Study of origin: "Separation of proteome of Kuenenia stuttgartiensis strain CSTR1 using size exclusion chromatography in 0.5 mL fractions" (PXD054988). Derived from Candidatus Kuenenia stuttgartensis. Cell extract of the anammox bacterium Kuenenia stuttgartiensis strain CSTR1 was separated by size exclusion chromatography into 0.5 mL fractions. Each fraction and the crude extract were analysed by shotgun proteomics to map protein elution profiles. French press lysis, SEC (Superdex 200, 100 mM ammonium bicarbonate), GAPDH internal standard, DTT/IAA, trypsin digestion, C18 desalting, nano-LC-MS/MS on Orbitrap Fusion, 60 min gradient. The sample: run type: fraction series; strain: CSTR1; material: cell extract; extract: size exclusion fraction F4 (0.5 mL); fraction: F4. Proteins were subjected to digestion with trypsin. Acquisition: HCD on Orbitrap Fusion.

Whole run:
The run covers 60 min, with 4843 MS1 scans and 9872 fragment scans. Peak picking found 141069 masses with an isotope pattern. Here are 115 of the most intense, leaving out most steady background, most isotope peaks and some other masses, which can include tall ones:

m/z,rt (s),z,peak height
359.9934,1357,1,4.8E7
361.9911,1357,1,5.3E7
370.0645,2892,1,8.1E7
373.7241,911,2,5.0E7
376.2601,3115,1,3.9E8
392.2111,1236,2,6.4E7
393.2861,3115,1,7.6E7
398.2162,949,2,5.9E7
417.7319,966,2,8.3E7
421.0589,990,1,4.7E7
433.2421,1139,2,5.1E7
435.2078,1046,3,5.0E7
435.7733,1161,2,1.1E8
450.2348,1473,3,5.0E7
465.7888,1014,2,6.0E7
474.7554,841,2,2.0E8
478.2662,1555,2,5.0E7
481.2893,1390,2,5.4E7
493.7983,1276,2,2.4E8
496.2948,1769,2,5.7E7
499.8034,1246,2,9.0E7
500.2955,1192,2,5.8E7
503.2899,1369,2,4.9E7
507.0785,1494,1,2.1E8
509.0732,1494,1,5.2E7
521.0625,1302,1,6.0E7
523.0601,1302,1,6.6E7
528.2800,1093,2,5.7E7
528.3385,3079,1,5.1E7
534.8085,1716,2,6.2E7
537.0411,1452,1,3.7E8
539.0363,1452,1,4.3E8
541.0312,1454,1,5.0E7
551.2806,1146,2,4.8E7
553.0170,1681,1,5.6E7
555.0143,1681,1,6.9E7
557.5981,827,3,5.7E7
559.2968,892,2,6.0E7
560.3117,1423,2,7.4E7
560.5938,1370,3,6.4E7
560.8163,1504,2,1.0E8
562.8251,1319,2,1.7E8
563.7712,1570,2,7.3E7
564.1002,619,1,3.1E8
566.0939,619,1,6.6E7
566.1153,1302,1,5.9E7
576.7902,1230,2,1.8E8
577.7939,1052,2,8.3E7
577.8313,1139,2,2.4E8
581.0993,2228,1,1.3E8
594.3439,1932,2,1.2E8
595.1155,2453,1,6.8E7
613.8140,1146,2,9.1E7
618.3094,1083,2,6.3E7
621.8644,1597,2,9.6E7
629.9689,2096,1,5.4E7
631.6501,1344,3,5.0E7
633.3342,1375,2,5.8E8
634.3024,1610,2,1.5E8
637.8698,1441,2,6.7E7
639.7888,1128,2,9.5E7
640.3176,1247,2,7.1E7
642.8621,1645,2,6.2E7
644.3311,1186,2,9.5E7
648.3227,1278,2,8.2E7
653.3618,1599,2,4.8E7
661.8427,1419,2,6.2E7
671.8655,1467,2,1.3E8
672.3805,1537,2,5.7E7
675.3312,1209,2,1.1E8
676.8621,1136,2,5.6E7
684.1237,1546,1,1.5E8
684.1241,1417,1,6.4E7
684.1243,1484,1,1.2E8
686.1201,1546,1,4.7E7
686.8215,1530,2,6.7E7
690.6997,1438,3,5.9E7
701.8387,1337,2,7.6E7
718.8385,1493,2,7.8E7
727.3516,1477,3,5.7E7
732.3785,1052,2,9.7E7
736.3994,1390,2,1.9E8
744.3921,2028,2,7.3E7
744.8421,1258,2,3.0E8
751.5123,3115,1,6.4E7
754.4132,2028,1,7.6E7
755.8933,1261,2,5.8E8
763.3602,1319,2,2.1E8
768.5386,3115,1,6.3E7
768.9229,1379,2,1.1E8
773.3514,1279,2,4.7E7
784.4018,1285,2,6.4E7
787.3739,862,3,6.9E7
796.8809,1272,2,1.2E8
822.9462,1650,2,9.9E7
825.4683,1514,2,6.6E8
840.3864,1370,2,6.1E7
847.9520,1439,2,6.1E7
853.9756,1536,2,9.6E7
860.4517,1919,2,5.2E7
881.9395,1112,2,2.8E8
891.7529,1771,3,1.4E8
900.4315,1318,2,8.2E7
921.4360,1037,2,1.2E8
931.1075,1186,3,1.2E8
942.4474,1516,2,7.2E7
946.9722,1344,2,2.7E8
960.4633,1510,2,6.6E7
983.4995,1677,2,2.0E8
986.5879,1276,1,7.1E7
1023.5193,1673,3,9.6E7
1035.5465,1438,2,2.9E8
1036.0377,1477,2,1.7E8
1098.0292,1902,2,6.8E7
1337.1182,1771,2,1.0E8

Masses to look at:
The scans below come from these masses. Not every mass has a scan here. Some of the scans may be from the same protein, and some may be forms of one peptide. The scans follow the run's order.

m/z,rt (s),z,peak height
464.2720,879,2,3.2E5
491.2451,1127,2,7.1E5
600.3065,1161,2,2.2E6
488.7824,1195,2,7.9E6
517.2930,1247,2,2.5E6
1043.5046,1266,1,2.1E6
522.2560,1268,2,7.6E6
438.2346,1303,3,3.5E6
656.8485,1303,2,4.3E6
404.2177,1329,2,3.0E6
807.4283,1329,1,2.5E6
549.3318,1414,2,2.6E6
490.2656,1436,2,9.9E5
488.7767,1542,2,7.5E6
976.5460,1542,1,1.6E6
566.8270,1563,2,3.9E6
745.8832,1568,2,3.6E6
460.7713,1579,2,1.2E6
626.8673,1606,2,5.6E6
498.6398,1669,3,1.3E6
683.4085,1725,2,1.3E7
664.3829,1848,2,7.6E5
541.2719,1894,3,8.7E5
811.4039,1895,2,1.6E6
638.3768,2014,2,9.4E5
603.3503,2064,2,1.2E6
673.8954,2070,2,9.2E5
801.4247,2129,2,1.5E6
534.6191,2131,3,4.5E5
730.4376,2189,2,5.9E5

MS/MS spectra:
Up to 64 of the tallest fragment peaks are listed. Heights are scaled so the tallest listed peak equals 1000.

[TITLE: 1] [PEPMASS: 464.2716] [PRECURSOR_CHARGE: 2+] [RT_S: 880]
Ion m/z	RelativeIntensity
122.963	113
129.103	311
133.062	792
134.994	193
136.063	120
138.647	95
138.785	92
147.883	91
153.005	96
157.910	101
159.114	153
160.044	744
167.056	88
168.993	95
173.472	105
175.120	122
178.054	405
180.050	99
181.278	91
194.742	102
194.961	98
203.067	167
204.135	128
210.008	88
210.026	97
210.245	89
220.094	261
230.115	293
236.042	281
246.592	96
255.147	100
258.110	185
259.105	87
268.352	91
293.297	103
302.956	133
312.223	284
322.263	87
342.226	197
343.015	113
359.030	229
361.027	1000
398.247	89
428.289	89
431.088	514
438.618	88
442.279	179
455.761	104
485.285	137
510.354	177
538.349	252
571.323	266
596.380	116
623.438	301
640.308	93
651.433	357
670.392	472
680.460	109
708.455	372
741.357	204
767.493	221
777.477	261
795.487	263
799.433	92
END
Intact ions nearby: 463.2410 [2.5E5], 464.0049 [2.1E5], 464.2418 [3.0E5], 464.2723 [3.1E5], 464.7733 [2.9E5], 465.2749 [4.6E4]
Proposed peptides:
1. GKRPVLGSN | 0.98
Source protein: DNA-directed RNA polymerase subunit beta' (rpoC, Q1Q127, Kuenenia stuttgartiensis)
Fragment annotation: y1 at 133.062, y2 at 220.094, b3 at 342.226, b5 at 538.349, b6 at 651.433, b7 at 708.455, b8 at 795.487, b8²⁺ at 398.247, y2-NH3 at 203.067, y3-H2O at 259.105, b8-H2O at 777.477, a5 at 510.354, a6 at 623.438, a7 at 680.460, a8 at 767.493, parent-NH3²⁺ at 455.761

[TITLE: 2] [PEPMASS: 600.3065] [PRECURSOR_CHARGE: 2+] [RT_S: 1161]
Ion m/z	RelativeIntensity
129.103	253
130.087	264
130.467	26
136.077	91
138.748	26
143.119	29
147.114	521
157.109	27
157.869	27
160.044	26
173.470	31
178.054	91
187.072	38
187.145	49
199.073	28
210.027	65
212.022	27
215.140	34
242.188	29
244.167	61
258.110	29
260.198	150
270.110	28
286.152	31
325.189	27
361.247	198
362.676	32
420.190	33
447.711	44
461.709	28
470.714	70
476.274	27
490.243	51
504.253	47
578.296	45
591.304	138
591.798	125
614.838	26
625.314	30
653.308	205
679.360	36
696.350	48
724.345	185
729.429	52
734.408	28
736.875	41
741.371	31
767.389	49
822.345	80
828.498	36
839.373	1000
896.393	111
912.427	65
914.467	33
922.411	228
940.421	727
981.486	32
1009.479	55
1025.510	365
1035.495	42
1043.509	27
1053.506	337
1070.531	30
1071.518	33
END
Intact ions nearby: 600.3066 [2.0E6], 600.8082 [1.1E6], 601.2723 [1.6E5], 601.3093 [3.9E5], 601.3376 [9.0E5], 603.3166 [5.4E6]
Proposed peptides:
1. REFGYADTIK | 0.99
Source protein: DNA-directed RNA polymerase subunit beta' (rpoC, Q1Q127, Kuenenia stuttgartiensis)
Fragment annotation: y1 at 147.114, y2 at 260.198, y3 at 361.247, y4 at 476.274, y8 at 914.467, y9 at 1043.509, b2 at 286.152, b4 at 490.243, b5 at 653.308, b6 at 724.345, b6²⁺ at 362.676, b7 at 839.373, b7²⁺ at 420.190, b8 at 940.421, b8²⁺ at 470.714, b9 at 1053.506, y1-H2O at 129.103, y1-NH3 at 130.087, y2-H2O at 242.188, b7-NH3 at 822.345, b8-H2O at 922.411, b8-H2O²⁺ at 461.709, b9-H2O at 1035.495, a5 at 625.314, a6 at 696.350, a8 at 912.427, a9 at 1025.510, parent-H2O²⁺ at 591.304, parent-NH3²⁺ at 591.798, internal AD at 187.072, internal TI-CO at 187.145, internal TI at 215.140, immonium Y at 136.077

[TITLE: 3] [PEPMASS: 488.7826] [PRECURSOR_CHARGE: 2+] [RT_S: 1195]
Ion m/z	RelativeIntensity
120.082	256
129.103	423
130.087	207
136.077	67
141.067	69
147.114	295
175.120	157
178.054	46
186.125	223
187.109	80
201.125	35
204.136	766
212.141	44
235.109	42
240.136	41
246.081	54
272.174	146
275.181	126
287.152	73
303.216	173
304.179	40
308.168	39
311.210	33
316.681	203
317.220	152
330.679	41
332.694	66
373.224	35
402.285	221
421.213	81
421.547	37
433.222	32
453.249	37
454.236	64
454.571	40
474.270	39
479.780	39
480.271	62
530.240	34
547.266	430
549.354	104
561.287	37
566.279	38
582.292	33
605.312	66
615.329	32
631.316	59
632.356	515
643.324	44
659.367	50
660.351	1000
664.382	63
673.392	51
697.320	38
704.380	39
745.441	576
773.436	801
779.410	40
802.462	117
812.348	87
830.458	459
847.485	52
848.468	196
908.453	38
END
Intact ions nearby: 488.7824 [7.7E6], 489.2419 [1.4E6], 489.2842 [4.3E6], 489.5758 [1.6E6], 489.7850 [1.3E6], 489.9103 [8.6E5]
Proposed peptides:
1. FRENLLGK | 0.99
Source protein: DNA-directed RNA polymerase subunit beta' (rpoC, Q1Q127, Kuenenia stuttgartiensis)
Fragment annotation: y1 at 147.114, y2 at 204.136, y3 at 317.220, y6 at 673.392, b2 at 304.179, b3 at 433.222, b4 at 547.266, b5 at 660.351, b5²⁺ at 330.679, b6 at 773.436, b7 at 830.458, y1-H2O at 129.103, y1-NH3 at 130.087, y2-H2O at 186.125, y2-NH3 at 187.109, b2-NH3 at 287.152, b4-NH3 at 530.240, b5-NH3 at 643.324, a5 at 632.356, a6 at 745.441, a7 at 802.462, parent-H2O²⁺ at 479.780, parent-NH3²⁺ at 480.271, immonium F at 120.082

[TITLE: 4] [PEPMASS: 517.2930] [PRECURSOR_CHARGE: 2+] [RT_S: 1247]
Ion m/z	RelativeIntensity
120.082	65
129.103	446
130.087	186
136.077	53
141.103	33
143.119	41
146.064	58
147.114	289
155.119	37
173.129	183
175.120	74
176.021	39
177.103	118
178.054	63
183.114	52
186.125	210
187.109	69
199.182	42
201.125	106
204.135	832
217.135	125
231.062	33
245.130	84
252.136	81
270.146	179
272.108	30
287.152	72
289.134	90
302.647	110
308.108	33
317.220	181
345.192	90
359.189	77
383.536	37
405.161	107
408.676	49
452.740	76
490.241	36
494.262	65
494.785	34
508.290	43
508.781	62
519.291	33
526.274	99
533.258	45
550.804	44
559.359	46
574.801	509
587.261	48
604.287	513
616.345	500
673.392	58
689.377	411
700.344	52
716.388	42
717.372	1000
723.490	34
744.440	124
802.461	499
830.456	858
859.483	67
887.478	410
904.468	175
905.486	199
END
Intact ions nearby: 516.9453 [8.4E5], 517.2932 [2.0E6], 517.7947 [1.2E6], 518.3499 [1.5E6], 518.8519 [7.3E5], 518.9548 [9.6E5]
Compared with scan 3, the neutral mass is about 57.02 Da heavier. Recurring here: scan 3's y1, y2, y3 and y6. Shifted by that mass, divided by the ion's charge: that scan's b3 to 490.241, b4 to 604.287, b5 to 717.372, b5²⁺ to 359.189, b6 to 830.456.
Proposed peptides:
1. [+57.0215]-FRENLLGK | 0.70
2. something unlisted | 0.30
Source protein: DNA-directed RNA polymerase subunit beta' (rpoC, Q1Q127, Kuenenia stuttgartiensis), if the peptide is right
Fragment annotation: y1 at 147.114, y2 at 204.135, y3 at 317.220, y6 at 673.392, b3 at 490.241, b4 at 604.287, b4²⁺ at 302.647, b5 at 717.372, b5²⁺ at 359.189, b6 at 830.456, b7 at 887.478, y1-H2O at 129.103, y1-NH3 at 130.087, y2-H2O at 186.125, y2-NH3 at 187.109, b4-NH3 at 587.261, b5-NH3 at 700.344, a1 at 177.103, a5 at 689.377, a6 at 802.461, a7 at 859.483, parent-H2O²⁺ at 508.290, parent-NH3²⁺ at 508.781, immonium F at 120.082

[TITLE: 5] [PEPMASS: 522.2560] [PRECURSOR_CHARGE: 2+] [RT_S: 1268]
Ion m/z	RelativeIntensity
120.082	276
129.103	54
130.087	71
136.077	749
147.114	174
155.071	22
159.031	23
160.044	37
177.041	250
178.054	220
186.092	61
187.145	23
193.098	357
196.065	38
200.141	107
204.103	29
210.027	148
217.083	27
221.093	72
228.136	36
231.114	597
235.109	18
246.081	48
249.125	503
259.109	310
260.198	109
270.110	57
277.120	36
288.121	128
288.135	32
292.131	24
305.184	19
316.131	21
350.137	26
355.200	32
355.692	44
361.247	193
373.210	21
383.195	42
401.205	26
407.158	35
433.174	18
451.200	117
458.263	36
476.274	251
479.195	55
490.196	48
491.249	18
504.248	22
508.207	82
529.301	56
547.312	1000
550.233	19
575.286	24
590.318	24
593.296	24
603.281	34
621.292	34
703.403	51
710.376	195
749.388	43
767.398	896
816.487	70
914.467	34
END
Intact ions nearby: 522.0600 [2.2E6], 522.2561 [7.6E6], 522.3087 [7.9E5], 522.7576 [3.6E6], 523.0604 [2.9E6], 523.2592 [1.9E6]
Against scan 2, this peptide measures about 156.10 Da lighter. The peaks in common include scan 2's y1, y2, y3, y4 and y8.
Proposed peptides:
1. EFGYADTIK | 0.99
Source protein: DNA-directed RNA polymerase subunit beta' (rpoC, Q1Q127, Kuenenia stuttgartiensis)
Fragment annotation: y1 at 147.114, y2 at 260.198, y3 at 361.247, y4 at 476.274, y5 at 547.312, y6 at 710.376, y6²⁺ at 355.692, y7 at 767.398, y8 at 914.467, b2 at 277.120, y1-H2O at 129.103, y1-NH3 at 130.087, y4-H2O at 458.263, y5-H2O at 529.301, y7-H2O at 749.388, b2-H2O at 259.109, b3-H2O at 316.131, b4-H2O at 479.195, b5-H2O at 550.233, a2 at 249.125, internal GY-CO at 193.098, internal DT at 217.083, internal GY at 221.093, internal YA at 235.109, internal ADT-H2O at 270.110, internal ADT at 288.121, internal GYA at 292.131, internal YAD at 350.137, internal ADTI at 401.205, internal GYAD at 407.158, immonium F at 120.082, immonium Y at 136.077

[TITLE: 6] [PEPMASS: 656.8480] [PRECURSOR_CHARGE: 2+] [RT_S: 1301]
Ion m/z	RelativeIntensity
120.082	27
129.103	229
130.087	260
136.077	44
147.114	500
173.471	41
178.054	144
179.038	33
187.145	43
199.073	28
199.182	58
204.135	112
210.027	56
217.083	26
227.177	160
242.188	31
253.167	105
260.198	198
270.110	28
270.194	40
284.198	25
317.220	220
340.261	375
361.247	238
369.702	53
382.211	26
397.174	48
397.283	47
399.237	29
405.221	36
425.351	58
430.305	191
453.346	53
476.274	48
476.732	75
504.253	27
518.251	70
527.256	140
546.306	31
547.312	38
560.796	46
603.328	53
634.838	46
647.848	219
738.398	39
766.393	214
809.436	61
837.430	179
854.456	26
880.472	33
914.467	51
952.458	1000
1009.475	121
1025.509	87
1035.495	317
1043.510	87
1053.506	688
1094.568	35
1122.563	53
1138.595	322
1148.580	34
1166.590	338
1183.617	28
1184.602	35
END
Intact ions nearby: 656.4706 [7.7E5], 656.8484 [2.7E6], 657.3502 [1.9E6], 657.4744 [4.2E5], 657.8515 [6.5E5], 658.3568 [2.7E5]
Compared with scan 2, this peptide measures about 113.08 Da heavier. Recurring here: that scan's y1, y2, y3, y4, y8 and y9. Moved by the same mass: that scan's b2 to 399.237 (b3 here), b4 to 603.328 (b5 here), b5 to 766.393 (b6 here), b6 to 837.430 (b7 here), b7 to 952.458 (b8 here).
Proposed peptides:
1. LREFGYADTIK | 0.99
Source protein: DNA-directed RNA polymerase subunit beta' (rpoC, Q1Q127, Kuenenia stuttgartiensis)
Fragment annotation: y1 at 147.114, y2 at 260.198, y3 at 361.247, y4 at 476.274, y5 at 547.312, y8 at 914.467, y9 at 1043.510, b2 at 270.194, b3 at 399.237, b4 at 546.306, b5 at 603.328, b6 at 766.393, b7 at 837.430, b8 at 952.458, b8²⁺ at 476.732, b9 at 1053.506, b9²⁺ at 527.256, b10 at 1166.590, y1-H2O at 129.103, y1-NH3 at 130.087, y2-H2O at 242.188, y9-H2O at 1025.509, b2-NH3 at 253.167, b3-NH3 at 382.211, b9-H2O at 1035.495, b9-H2O²⁺ at 518.251, b10-H2O at 1148.580, a6 at 738.398, a7 at 809.436, a10 at 1138.595, parent-H2O²⁺ at 647.848, internal DT-H2O at 199.073, internal DT at 217.083, immonium F at 120.082, immonium Y at 136.077

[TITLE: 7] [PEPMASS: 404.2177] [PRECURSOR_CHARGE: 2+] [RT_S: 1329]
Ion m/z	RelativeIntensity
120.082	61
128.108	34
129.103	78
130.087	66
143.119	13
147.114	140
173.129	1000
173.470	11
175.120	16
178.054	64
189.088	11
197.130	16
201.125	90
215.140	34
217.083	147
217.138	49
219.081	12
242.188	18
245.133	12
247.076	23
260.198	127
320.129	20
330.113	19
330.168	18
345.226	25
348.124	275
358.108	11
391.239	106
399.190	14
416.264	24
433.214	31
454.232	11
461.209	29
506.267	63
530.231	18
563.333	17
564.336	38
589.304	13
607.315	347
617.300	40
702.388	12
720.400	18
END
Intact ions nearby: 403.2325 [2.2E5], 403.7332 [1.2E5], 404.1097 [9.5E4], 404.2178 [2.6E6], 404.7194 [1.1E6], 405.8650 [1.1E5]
Proposed peptides:
1. SLTDMIK | 0.99
Source protein: DNA-directed RNA polymerase subunit beta' (rpoC, Q1Q127, Kuenenia stuttgartiensis)
Fragment annotation: y1 at 147.114, y2 at 260.198, y3 at 391.239, y4 at 506.267, y5 at 607.315, y6 at 720.400, b2 at 201.125, y1-H2O at 129.103, y1-NH3 at 130.087, y2-H2O at 242.188, y5-H2O at 589.304, y6-H2O at 702.388, b4-H2O at 399.190, b5-H2O at 530.231, a2 at 173.129, internal TD-CO at 189.088, internal LT-H2O at 197.130, internal LT at 215.140, internal TD at 217.083, internal MI-CO at 217.138, internal DM-CO at 219.081, internal MI at 245.133, internal DM at 247.076, internal TDM-H2O at 330.113, internal LTD at 330.168, internal TDM at 348.124, internal LTDM at 461.209

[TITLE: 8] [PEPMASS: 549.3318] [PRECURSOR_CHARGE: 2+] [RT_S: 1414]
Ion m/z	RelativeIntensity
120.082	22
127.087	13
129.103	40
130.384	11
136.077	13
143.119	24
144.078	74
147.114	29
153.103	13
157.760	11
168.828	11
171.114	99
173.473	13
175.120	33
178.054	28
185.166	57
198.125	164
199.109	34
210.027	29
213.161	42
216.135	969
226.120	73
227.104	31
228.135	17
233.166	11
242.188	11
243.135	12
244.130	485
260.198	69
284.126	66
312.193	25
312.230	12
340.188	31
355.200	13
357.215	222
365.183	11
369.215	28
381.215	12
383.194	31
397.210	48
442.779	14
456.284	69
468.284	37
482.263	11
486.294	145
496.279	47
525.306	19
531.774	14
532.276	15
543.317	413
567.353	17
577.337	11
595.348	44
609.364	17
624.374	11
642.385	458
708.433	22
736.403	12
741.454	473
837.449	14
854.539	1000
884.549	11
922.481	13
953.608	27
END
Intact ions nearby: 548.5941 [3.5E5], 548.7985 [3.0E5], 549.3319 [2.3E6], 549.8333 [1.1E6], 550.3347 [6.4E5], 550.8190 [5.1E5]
Proposed peptides:
1. [+57.0215]-SVIVVGPELK | 0.80
2. something unlisted | 0.20
Source protein: DNA-directed RNA polymerase subunit beta' (rpoC, Q1Q127, Kuenenia stuttgartiensis), if the peptide is right
Fragment annotation: y1 at 147.114, y2 at 260.198, y4 at 486.294, y5 at 543.317, y6 at 642.385, y7 at 741.454, y8 at 854.539, y9 at 953.608, b2 at 244.130, b3 at 357.215, b4 at 456.284, y1-H2O at 129.103, y2-H2O at 242.188, y4-H2O at 468.284, y5-H2O at 525.306, y6-H2O at 624.374, b2-H2O at 226.120, a2 at 216.135, internal VI-CO at 185.166, internal PE-CO at 199.109, internal VI at 213.161, internal PE at 227.104, internal EL at 243.135, internal GPE at 284.126, internal VIV at 312.230, internal PEL at 340.188, internal VGPE at 383.194, internal GPEL at 397.210

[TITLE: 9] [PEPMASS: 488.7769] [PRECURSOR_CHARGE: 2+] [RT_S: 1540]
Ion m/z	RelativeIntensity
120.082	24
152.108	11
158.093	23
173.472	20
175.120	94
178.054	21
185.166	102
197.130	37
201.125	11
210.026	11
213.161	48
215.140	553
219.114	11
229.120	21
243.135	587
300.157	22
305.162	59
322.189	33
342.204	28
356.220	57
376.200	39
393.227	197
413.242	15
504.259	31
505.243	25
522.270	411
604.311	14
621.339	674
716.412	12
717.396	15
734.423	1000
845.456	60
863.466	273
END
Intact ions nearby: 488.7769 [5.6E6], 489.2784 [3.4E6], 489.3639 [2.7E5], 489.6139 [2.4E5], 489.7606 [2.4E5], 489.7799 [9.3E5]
Proposed peptides:
1. LEIVEAFR | 0.99
Source protein: DNA-directed RNA polymerase subunit beta' (rpoC, Q1Q127, Kuenenia stuttgartiensis)
Fragment annotation: y1 at 175.120, y2 at 322.189, y3 at 393.227, y4 at 522.270, y5 at 621.339, y6 at 734.423, y7 at 863.466, b2 at 243.135, b3 at 356.220, y1-NH3 at 158.093, y2-NH3 at 305.162, y3-NH3 at 376.200, y4-H2O at 504.259, y4-NH3 at 505.243, y5-NH3 at 604.311, y6-H2O at 716.412, y6-NH3 at 717.396, y7-H2O at 845.456, a2 at 215.140, internal IV-CO at 185.166, internal VE-CO at 201.125, internal IV at 213.161, internal AF at 219.114, internal VE at 229.120, internal VEA at 300.157, internal EIV at 342.204, internal IVEA at 413.242, immonium F at 120.082

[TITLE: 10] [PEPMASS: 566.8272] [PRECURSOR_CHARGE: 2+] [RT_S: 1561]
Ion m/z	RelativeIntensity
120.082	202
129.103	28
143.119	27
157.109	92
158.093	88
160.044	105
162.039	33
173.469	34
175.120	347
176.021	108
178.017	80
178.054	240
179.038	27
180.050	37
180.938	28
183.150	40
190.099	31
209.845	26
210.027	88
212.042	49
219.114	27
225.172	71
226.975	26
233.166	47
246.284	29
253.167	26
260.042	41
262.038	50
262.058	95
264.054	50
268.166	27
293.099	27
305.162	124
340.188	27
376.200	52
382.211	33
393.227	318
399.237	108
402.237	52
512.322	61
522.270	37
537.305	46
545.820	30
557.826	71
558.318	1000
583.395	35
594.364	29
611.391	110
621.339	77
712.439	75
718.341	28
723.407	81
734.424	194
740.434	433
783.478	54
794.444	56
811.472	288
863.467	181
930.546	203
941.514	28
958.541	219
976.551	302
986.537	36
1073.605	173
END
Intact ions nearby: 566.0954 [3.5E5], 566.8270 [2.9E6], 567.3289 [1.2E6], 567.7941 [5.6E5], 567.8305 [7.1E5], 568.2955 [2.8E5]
Against scan 9, the neutral mass is about 156.10 Da heavier. The peaks in common include that scan's y1, y3, y4, y5, y6 and y7. Shifted by that mass: that scan's b2 to 399.237 (b3 here), b3 to 512.322 (b4 here).
Proposed peptides:
1. RLEIVEAFR | 0.99
Source protein: DNA-directed RNA polymerase subunit beta' (rpoC, Q1Q127, Kuenenia stuttgartiensis)
Fragment annotation: y1 at 175.120, y3 at 393.227, y4 at 522.270, y5 at 621.339, y6 at 734.424, y7 at 863.467, y8 at 976.551, b3 at 399.237, b4 at 512.322, b5 at 611.391, b6 at 740.434, b7 at 811.472, b8 at 958.541, y1-H2O at 157.109, y1-NH3 at 158.093, y2-NH3 at 305.162, y3-NH3 at 376.200, b2-NH3 at 253.167, b3-NH3 at 382.211, b5-NH3 at 594.364, b6-NH3 at 723.407, b7-NH3 at 794.444, b8-NH3 at 941.514, a5 at 583.395, a6 at 712.439, a7 at 783.478, a8 at 930.546, parent-H2O²⁺ at 557.826, parent-NH3²⁺ at 558.318, internal AF at 219.114, immonium F at 120.082

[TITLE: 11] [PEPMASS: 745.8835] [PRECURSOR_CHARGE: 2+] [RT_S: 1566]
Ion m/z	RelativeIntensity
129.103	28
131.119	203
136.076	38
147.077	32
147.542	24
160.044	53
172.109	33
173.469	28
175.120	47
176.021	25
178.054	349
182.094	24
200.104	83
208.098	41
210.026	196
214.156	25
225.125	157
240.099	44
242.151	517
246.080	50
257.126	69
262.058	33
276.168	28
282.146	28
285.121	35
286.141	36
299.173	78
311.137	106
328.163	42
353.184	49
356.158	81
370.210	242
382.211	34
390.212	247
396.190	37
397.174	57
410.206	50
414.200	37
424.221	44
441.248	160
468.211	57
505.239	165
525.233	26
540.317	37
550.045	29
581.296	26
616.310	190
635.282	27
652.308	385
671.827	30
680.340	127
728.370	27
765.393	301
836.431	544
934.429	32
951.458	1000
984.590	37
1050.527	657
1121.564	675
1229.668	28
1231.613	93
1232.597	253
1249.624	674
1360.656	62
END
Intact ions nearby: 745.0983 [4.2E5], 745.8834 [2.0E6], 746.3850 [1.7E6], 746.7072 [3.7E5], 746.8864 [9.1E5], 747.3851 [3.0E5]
Proposed peptides:
1. LQQAVDALFDNTR | 0.99
Source protein: DNA-directed RNA polymerase subunit beta' (rpoC, Q1Q127, Kuenenia stuttgartiensis)
Fragment annotation: y1 at 175.120, y2 at 276.168, y3 at 390.212, y4 at 505.239, y5 at 652.308, y6 at 765.393, y7 at 836.431, y8 at 951.458, y9 at 1050.527, y10 at 1121.564, y11 at 1249.624, b2 at 242.151, b3 at 370.210, b4 at 441.248, b5 at 540.317, y5-NH3 at 635.282, y7-NH3²⁺ at 410.206, y8-NH3 at 934.429, y11-H2O at 1231.613, y11-NH3 at 1232.597, y11-H2O²⁺ at 616.310, y12-NH3 at 1360.656, y12-H2O²⁺ at 680.340, b2-NH3 at 225.125, b3-NH3 at 353.184, b4-NH3 at 424.221, a2 at 214.156, internal QA-CO at 172.109, internal QA at 200.104, internal QQ at 257.126, internal AVD at 286.141, internal QAV at 299.173, internal QQA at 328.163, internal QAVD at 414.200

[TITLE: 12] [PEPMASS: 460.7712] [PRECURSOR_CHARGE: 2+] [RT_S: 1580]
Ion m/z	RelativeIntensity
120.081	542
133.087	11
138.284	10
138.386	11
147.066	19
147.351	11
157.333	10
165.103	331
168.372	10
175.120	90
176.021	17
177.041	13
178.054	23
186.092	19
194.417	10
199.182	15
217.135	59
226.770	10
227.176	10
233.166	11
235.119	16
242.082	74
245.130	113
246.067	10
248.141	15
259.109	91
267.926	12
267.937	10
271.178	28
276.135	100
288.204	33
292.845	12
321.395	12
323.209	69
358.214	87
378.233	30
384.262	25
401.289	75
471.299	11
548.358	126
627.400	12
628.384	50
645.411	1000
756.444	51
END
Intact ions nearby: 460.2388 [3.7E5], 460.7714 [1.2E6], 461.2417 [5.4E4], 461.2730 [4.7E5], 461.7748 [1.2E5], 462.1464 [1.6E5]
Proposed peptides:
1. FQPFIIR | 0.99
Source protein: DNA-directed RNA polymerase subunit beta' (rpoC, Q1Q127, Kuenenia stuttgartiensis)
Fragment annotation: y1 at 175.120, y2 at 288.204, y3 at 401.289, y4 at 548.358, y5 at 645.411, y5²⁺ at 323.209, b2 at 276.135, y2-NH3 at 271.178, y3-NH3 at 384.262, y5-NH3 at 628.384, y6-NH3 at 756.444, b2-NH3 at 259.109, a2 at 248.141, internal II-CO at 199.182, internal PF-CO at 217.135, internal II at 227.176, internal PF at 245.130, internal PFI at 358.214, internal PFII at 471.299, immonium F at 120.081

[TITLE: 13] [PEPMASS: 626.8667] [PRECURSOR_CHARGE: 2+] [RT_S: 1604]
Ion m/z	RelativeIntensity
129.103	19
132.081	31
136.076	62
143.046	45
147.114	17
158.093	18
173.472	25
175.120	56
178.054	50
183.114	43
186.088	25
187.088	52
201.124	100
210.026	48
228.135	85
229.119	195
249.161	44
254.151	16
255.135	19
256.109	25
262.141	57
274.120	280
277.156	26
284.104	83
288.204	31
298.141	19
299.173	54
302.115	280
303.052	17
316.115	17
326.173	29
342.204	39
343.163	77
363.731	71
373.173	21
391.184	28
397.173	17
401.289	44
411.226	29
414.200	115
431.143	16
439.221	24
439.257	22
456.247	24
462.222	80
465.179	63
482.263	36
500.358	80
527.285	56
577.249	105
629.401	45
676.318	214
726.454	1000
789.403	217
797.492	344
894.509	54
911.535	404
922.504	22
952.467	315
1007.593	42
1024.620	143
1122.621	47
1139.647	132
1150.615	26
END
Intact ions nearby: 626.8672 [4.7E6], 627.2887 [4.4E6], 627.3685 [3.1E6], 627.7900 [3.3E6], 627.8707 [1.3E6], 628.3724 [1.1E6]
Proposed peptides:
1. IDLNAPEVIIR | 0.99
Source protein: DNA-directed RNA polymerase subunit beta' (rpoC, Q1Q127, Kuenenia stuttgartiensis)
Fragment annotation: y1 at 175.120, y2 at 288.204, y3 at 401.289, y4 at 500.358, y5 at 629.401, y6 at 726.454, y6²⁺ at 363.731, y7 at 797.492, y8 at 911.535, y9 at 1024.620, y10 at 1139.647, b2 at 229.119, b3 at 342.204, b4 at 456.247, b5 at 527.285, y1-NH3 at 158.093, y8-NH3 at 894.509, y9-NH3 at 1007.593, y10-NH3 at 1122.621, b4-NH3 at 439.221, a2 at 201.124, internal NA at 186.088, internal LN at 228.135, internal APE at 298.141, internal LNA at 299.173, internal PEV at 326.173, internal DLN at 343.163, internal DLNA at 414.200, internal PEVI at 439.257

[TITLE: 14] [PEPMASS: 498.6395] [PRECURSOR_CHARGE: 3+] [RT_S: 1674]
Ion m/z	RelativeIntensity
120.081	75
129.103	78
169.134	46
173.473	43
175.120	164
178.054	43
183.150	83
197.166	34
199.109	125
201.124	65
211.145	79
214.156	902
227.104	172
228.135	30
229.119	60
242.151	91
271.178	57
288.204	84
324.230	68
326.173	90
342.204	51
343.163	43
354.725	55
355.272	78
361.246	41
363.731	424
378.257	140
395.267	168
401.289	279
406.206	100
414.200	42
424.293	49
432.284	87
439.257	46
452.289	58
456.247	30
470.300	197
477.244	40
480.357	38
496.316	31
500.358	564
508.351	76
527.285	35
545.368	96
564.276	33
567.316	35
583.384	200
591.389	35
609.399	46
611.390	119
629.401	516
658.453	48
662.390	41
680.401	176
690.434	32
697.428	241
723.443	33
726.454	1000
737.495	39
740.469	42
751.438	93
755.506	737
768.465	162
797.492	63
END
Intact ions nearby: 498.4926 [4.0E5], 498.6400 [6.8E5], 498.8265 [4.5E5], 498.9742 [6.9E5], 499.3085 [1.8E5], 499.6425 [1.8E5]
Against scan 13, this peptide measures about 241.18 Da heavier. Shared peaks include scan 13's y1, y2, y3, y4, y5, y6, y6²⁺ and y7. Moved by the same mass: scan 13's b2 to 470.300 (b4 here), b3 to 583.384 (b5 here), b4 to 697.428 (b6 here), b5 to 768.465 (b7 here).
Proposed peptides:
1. KLIDLNAPEVIIR | 0.99
Source protein: DNA-directed RNA polymerase subunit beta' (rpoC, Q1Q127, Kuenenia stuttgartiensis)
Fragment annotation: y1 at 175.120, y2 at 288.204, y3 at 401.289, y4 at 500.358, y5 at 629.401, y6 at 726.454, y6²⁺ at 363.731, y7 at 797.492, b3 at 355.272, b4 at 470.300, b5 at 583.384, b6 at 697.428, b7 at 768.465, y2-NH3 at 271.178, y5-H2O at 611.390, y6-H2O²⁺ at 354.725, b3-H2O²⁺ at 169.134, b4-H2O at 452.289, b6-NH3 at 680.401, b7-NH3 at 751.438, a7 at 740.469, internal PE-CO at 199.109, internal ID-CO at 201.124, internal PE at 227.104, internal LN at 228.135, internal ID at 229.119, internal PEV at 326.173, internal LID at 342.204, internal DLN at 343.163, internal DLNA at 414.200, internal PEVI at 439.257, internal IDLN at 456.247

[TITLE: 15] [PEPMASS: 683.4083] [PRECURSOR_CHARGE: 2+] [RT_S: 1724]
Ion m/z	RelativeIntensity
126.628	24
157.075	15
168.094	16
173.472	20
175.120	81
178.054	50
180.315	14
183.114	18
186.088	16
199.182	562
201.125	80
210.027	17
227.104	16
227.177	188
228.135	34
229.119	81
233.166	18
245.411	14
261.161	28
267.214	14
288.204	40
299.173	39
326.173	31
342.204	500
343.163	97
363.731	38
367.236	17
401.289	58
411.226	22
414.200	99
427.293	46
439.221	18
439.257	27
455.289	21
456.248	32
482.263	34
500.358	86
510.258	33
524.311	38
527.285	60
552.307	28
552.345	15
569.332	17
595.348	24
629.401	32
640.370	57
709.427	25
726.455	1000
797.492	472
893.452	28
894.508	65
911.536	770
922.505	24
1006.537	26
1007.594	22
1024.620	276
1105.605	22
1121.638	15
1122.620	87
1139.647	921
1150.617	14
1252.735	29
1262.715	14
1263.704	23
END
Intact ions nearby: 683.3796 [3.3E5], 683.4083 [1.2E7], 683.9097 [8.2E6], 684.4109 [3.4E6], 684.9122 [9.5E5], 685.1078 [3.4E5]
Relative to scan 13, this peptide measures about 113.08 Da heavier. Recurring here: scan 13's y4, y5, y6, y6²⁺, y7, y8, y9 and y10. Moved by the same mass: scan 13's b2 to 342.204 (b3 here), b3 to 455.289 (b4 here), b4 to 569.332 (b5 here), b5 to 640.370 (b6 here).
Proposed peptides:
1. LIDLNAPEVIIR | 0.99
Source protein: DNA-directed RNA polymerase subunit beta' (rpoC, Q1Q127, Kuenenia stuttgartiensis)
Fragment annotation: y1 at 175.120, y2 at 288.204, y3 at 401.289, y4 at 500.358, y5 at 629.401, y6 at 726.455, y6²⁺ at 363.731, y7 at 797.492, y8 at 911.536, y9 at 1024.620, y10 at 1139.647, y11 at 1252.735, b2 at 227.177, b3 at 342.204, b4 at 455.289, b5 at 569.332, b6 at 640.370, y6-NH3 at 709.427, y8-NH3 at 894.508, y9-NH3 at 1007.594, y10-H2O at 1121.638, y10-NH3 at 1122.620, b5-NH3 at 552.307, a2 at 199.182, a4 at 427.293, internal NA at 186.088, internal ID-CO at 201.125, internal PE at 227.104, internal LN at 228.135, internal ID at 229.119, internal LNA at 299.173, internal PEV at 326.173, internal DLN at 343.163, internal DLNA at 414.200, internal PEVI at 439.257, internal IDLN at 456.248, internal PEVII at 552.345

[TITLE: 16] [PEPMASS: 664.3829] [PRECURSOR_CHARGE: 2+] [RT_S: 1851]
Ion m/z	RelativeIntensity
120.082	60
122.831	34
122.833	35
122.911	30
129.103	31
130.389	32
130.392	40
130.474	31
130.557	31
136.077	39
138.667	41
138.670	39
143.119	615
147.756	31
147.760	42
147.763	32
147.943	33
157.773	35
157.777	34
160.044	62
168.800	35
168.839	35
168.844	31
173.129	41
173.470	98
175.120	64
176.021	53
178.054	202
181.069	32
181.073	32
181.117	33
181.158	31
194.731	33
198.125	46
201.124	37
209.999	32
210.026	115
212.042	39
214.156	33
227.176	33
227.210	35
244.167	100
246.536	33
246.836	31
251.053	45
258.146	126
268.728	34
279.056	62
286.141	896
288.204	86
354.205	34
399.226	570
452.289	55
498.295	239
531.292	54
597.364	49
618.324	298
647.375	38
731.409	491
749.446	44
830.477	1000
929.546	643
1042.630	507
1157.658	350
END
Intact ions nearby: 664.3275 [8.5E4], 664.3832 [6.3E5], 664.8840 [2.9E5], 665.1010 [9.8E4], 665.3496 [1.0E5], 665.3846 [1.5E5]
Proposed peptides:
1. [+57.0215]-IDLVVLSNELR | 0.85
2. something unlisted | 0.15
Source protein: DNA-directed RNA polymerase subunit beta' (rpoC, Q1Q127, Kuenenia stuttgartiensis)
Fragment annotation: y1 at 175.120, y2 at 288.204, y4 at 531.292, y5 at 618.324, y6 at 731.409, y7 at 830.477, y8 at 929.546, y9 at 1042.630, y10 at 1157.658, b2 at 286.141, b3 at 399.226, b4 at 498.295, b5 at 597.364, a1 at 143.119, a2 at 258.146, internal LS-CO at 173.129, internal LS at 201.124

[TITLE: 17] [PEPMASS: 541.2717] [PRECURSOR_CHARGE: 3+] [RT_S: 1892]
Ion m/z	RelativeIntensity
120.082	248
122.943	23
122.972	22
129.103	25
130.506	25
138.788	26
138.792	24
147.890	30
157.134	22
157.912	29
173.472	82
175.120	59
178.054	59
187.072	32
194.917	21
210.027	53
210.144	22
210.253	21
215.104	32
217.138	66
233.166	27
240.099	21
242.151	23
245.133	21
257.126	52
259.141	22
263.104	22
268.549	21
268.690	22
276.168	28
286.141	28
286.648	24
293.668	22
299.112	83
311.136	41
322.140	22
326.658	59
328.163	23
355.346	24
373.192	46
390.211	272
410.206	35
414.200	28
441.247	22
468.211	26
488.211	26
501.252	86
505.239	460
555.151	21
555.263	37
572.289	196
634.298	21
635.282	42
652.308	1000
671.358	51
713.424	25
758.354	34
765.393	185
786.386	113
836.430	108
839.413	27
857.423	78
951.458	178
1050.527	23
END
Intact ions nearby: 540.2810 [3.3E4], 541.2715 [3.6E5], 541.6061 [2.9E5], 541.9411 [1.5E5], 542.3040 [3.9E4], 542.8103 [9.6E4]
Relative to scan 11, the neutral mass is about 131.04 Da heavier. Shared peaks include that scan's y2, y3, y4, y5, y6, y7, y8 and y9. Moved by the same mass: that scan's b2 to 373.192 (b3 here), b3 to 501.252 (b4 here), b4 to 572.289 (b5 here), b5 to 671.358 (b6 here).
Proposed peptides:
1. MLQQAVDALFDNTR | 0.99
Source protein: DNA-directed RNA polymerase subunit beta' (rpoC, Q1Q127, Kuenenia stuttgartiensis)
Fragment annotation: y1 at 175.120, y2 at 276.168, y3 at 390.211, y4 at 505.239, y5 at 652.308, y5²⁺ at 326.658, y6 at 765.393, y7 at 836.430, y8 at 951.458, y9 at 1050.527, b2 at 245.133, b3 at 373.192, b4 at 501.252, b5 at 572.289, b6 at 671.358, b7 at 786.386, b8 at 857.423, y2-NH3 at 259.141, y4-NH3 at 488.211, y5-H2O at 634.298, y5-NH3 at 635.282, y7-NH3²⁺ at 410.206, b5-NH3 at 555.263, b8-H2O at 839.413, a2 at 217.138, internal DA at 187.072, internal VD at 215.104, internal LQ at 242.151, internal QQ at 257.126, internal FD at 263.104, internal AVD at 286.141, internal QQA at 328.163, internal QAVD at 414.200, internal LQQA at 441.247, immonium F at 120.082

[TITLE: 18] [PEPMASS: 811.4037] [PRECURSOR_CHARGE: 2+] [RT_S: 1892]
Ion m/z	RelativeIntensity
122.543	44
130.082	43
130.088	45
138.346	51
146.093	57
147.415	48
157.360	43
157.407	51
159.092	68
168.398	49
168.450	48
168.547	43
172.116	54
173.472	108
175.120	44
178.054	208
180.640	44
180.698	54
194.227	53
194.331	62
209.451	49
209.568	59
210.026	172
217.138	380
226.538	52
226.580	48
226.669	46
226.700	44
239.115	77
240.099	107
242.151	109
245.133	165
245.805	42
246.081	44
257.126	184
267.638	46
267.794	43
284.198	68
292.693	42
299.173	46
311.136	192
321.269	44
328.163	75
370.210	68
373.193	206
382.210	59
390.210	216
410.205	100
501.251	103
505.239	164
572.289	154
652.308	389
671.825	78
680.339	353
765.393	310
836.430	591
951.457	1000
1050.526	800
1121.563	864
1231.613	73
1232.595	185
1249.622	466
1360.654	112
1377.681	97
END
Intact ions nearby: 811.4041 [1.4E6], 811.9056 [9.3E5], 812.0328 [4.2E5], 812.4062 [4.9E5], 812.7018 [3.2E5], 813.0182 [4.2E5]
Same neutral mass as scan 17, at another charge and at about the same time. Shared peaks include scan 17's y1, y3, y4, y5, y6, y7, y8 and y9.
Proposed peptides:
1. MLQQAVDALFDNTR | 0.99
Source protein: DNA-directed RNA polymerase subunit beta' (rpoC, Q1Q127, Kuenenia stuttgartiensis)
Fragment annotation: y1 at 175.120, y3 at 390.210, y4 at 505.239, y5 at 652.308, y6 at 765.393, y7 at 836.430, y8 at 951.457, y9 at 1050.526, y10 at 1121.563, y11 at 1249.622, y12 at 1377.681, b2 at 245.133, b3 at 373.193, b4 at 501.251, b5 at 572.289, b11 at 1232.595, y7-NH3²⁺ at 410.205, y11-H2O at 1231.613, y12-NH3 at 1360.654, y12-H2O²⁺ at 680.339, a2 at 217.138, internal LQ at 242.151, internal QQ at 257.126, internal QAV at 299.173, internal QQA at 328.163, internal LQQ at 370.210

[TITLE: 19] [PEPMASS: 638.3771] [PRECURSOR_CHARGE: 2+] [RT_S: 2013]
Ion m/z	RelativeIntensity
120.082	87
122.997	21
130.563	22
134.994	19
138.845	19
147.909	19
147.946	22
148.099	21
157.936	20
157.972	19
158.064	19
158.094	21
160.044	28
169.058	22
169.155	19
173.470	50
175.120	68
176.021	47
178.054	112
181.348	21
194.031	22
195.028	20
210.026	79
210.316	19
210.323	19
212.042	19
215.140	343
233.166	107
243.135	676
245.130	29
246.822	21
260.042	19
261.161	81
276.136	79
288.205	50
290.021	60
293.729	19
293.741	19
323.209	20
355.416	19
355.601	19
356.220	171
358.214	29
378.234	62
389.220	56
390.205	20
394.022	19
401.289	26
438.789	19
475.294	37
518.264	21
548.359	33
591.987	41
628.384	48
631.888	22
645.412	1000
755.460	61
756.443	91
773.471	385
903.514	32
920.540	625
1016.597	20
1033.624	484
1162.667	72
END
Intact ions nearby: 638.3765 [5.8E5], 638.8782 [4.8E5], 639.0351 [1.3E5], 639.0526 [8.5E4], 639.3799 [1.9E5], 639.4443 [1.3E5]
Compared with scan 12, the neutral mass is about 355.21 Da heavier. The peaks in common include that scan's y1, y2, y3, y4, y5 and y5²⁺.
Proposed peptides:
1. LELFQPFIIR | 0.99
Source protein: DNA-directed RNA polymerase subunit beta' (rpoC, Q1Q127, Kuenenia stuttgartiensis)
Fragment annotation: y1 at 175.120, y2 at 288.205, y3 at 401.289, y4 at 548.359, y5 at 645.412, y5²⁺ at 323.209, y6 at 773.471, y7 at 920.540, y8 at 1033.624, y9 at 1162.667, b2 at 243.135, b3 at 356.220, y1-NH3 at 158.094, y5-NH3 at 628.384, y6-NH3 at 756.443, y7-NH3 at 903.514, y8-NH3 at 1016.597, a2 at 215.140, internal LF-CO at 233.166, internal PF at 245.130, internal LF at 261.161, internal FQ at 276.136, internal PFI at 358.214, internal LFQ at 389.220, internal ELF at 390.205, internal ELFQ at 518.264, immonium F at 120.082

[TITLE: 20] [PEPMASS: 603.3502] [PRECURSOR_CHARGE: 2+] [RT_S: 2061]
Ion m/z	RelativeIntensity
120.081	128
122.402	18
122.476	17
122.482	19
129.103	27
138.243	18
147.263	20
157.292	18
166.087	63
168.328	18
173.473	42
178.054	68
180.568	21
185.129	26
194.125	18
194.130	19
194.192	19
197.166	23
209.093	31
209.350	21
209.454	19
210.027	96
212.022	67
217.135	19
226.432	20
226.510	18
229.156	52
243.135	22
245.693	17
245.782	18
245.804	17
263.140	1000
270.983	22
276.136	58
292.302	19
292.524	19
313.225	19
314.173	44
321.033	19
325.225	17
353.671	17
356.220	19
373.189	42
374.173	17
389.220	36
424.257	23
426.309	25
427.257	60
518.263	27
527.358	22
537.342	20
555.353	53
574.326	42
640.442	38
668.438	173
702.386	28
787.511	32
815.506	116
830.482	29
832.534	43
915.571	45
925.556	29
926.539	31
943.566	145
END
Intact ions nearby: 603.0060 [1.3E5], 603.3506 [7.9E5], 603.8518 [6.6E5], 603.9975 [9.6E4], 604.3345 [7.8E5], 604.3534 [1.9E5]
Proposed peptides:
1. KIALELFQPF | 0.99
Source protein: DNA-directed RNA polymerase subunit beta' (rpoC, Q1Q127, Kuenenia stuttgartiensis)
Fragment annotation: y1 at 166.087, y2 at 263.140, b3 at 313.225, b4 at 426.309, b5 at 555.353, b6 at 668.438, b7 at 815.506, b8 at 943.566, y3-H2O at 373.189, y3-NH3 at 374.173, b5-H2O at 537.342, b8-H2O at 925.556, b8-NH3 at 926.539, a5 at 527.358, a6 at 640.442, a7 at 787.511, a8 at 915.571, internal IA at 185.129, internal LE at 243.135, internal FQ at 276.136, internal ALE at 314.173, internal LEL at 356.220, internal LFQ at 389.220, internal IALE at 427.257, internal ELFQ at 518.263, immonium F at 120.081

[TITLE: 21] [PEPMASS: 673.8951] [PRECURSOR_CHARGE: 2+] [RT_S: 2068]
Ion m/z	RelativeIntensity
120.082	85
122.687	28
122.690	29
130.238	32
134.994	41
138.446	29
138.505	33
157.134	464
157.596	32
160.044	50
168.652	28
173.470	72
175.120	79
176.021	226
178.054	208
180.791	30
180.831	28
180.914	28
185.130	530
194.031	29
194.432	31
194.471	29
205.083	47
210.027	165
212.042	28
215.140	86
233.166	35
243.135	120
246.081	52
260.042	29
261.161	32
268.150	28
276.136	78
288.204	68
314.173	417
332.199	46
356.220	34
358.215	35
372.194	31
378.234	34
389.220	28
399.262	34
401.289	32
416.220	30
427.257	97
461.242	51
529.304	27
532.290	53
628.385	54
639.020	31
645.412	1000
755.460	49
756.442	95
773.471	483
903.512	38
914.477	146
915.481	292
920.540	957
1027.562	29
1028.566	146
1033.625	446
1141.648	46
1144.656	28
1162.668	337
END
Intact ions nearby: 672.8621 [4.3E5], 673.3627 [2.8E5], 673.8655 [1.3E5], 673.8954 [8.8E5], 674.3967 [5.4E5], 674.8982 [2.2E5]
Compared with scan 19, the neutral mass is about 71.04 Da heavier. Recurring here: that scan's y1, y2, y3, y5, y6, y7, y8 and y9. Moved by the same mass: scan 19's b2 to 314.173 (b3 here), b3 to 427.257 (b4 here).
Proposed peptides:
1. ALELFQPFIIR | 0.99
Source protein: DNA-directed RNA polymerase subunit beta' (rpoC, Q1Q127, Kuenenia stuttgartiensis)
Fragment annotation: y1 at 175.120, y2 at 288.204, y3 at 401.289, y5 at 645.412, y6 at 773.471, y7 at 920.540, y8 at 1033.625, y9 at 1162.668, b2 at 185.130, b3 at 314.173, b4 at 427.257, y5-NH3 at 628.385, y6-NH3 at 756.442, y7-NH3 at 903.512, y9-H2O at 1144.656, a2 at 157.134, a4 at 399.262, internal LE-CO at 215.140, internal LF-CO at 233.166, internal LE at 243.135, internal LF at 261.161, internal FQ at 276.136, internal LEL at 356.220, internal PFI at 358.215, internal LFQ at 389.220, immonium F at 120.082

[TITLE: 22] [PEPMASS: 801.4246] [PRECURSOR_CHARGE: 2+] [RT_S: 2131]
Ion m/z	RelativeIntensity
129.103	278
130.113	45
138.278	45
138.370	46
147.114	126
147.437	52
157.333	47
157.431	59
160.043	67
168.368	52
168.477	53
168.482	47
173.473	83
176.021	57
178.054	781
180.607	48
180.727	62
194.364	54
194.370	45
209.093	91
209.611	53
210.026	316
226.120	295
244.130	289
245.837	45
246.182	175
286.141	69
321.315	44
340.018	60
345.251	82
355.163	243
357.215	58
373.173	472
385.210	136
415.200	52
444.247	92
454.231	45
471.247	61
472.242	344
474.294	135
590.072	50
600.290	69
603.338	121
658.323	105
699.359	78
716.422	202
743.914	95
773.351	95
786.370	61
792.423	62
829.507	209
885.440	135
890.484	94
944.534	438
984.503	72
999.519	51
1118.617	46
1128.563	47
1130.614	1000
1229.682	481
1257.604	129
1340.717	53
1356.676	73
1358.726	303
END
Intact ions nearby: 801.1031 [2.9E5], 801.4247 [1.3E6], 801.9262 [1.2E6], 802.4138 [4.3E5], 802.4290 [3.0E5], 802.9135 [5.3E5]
Proposed peptides:
1. DKEVWDILEEVVK | 0.99
Source protein: DNA-directed RNA polymerase subunit beta' (rpoC, Q1Q127, Kuenenia stuttgartiensis)
Fragment annotation: y1 at 147.114, y2 at 246.182, y3 at 345.251, y4 at 474.294, y5 at 603.338, y6 at 716.422, y7 at 829.507, y8 at 944.534, y9 at 1130.614, y10 at 1229.682, y11 at 1358.726, y12²⁺ at 743.914, b2 at 244.130, b3 at 373.173, b4 at 472.242, b5 at 658.323, b6 at 773.351, b8 at 999.519, b9 at 1128.563, b10 at 1257.604, b11 at 1356.676, y1-H2O at 129.103, y11-H2O at 1340.717, b2-H2O at 226.120, b3-H2O at 355.163, b4-H2O at 454.231, a4 at 444.247, parent-H2O²⁺ at 792.423, internal KEV at 357.215, internal EVW at 415.200, internal DILE at 471.247

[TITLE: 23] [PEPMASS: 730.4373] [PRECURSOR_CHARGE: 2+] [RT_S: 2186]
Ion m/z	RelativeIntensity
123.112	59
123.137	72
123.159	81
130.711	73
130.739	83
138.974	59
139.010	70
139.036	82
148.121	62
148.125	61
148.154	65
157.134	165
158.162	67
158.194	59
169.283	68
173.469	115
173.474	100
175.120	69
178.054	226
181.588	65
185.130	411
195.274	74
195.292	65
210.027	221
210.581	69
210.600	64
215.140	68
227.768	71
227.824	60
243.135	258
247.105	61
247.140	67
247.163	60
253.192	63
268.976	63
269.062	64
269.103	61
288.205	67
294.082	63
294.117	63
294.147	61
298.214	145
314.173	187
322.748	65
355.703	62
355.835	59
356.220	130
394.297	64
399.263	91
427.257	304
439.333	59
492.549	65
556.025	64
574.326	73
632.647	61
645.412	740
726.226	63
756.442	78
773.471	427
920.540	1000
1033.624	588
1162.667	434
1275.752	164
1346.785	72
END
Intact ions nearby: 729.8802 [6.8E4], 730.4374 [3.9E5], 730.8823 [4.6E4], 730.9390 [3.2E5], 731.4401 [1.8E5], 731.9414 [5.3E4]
Compared with scan 21, the neutral mass is about 113.08 Da heavier. The peaks in common include scan 21's y1, y2, y5, y6, y7, y8 and y9. Shifted by that mass: scan 21's b2 to 298.214 (b3 here), b3 to 427.257 (b4 here).
Proposed peptides:
1. IALELFQPFIIR | 0.99
Source protein: DNA-directed RNA polymerase subunit beta' (rpoC, Q1Q127, Kuenenia stuttgartiensis)
Fragment annotation: y1 at 175.120, y2 at 288.205, y5 at 645.412, y6 at 773.471, y7 at 920.540, y8 at 1033.624, y9 at 1162.667, y10 at 1275.752, y11 at 1346.785, b2 at 185.130, b3 at 298.214, b4 at 427.257, y6-NH3 at 756.442, a2 at 157.134, a4 at 399.263, internal LE-CO at 215.140, internal LE at 243.135, internal ALE at 314.173, internal LEL at 356.220

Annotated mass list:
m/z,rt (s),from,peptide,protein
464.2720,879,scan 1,GKRPVLGSN,rpoC
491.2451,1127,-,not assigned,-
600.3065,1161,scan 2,REFGYADTIK,rpoC
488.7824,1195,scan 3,FRENLLGK,rpoC
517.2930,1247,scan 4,[+57.0215]-FRENLLGK (uncertain),"rpoC, if the peptide is right"
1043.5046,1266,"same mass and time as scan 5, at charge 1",EFGYADTIK,rpoC
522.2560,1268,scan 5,EFGYADTIK,rpoC
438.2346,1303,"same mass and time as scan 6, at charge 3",LREFGYADTIK,rpoC
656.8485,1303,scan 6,LREFGYADTIK,rpoC
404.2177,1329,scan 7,SLTDMIK,rpoC
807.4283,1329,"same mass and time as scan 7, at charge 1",SLTDMIK,rpoC
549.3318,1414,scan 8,[+57.0215]-SVIVVGPELK (uncertain),"rpoC, if the peptide is right"
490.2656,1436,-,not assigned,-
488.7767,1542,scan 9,LEIVEAFR,rpoC
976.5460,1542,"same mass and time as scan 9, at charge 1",LEIVEAFR,rpoC
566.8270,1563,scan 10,RLEIVEAFR,rpoC
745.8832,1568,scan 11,LQQAVDALFDNTR,rpoC
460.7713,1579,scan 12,FQPFIIR,rpoC
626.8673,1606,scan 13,IDLNAPEVIIR,rpoC
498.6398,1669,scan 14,KLIDLNAPEVIIR,rpoC
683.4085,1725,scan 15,LIDLNAPEVIIR,rpoC
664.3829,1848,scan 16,[+57.0215]-IDLVVLSNELR,rpoC
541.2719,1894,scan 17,MLQQAVDALFDNTR,rpoC
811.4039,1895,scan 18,MLQQAVDALFDNTR,rpoC
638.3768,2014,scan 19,LELFQPFIIR,rpoC
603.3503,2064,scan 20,KIALELFQPF,rpoC
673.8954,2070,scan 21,ALELFQPFIIR,rpoC
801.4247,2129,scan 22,DKEVWDILEEVVK,rpoC
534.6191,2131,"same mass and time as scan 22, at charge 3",DKEVWDILEEVVK,rpoC
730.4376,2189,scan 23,IALELFQPFIIR,rpoC

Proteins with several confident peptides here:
- Scans 1, 2, 3, 5, 6, 7, 9, 10, 11, 12, 13, 14, 15, 16, 17, 18, 19, 20, 21, 22 and 23: 20 peptides of DNA-directed RNA polymerase subunit beta' (rpoC, Q1Q127, Kuenenia stuttgartiensis). These scans cover residues 188-198, 216-224, 277-289, 294-316, 322-328, 334-341, 367-379, 381-391 and 401-413 of its 1369 residues. Scans 4 and 8 may belong here too.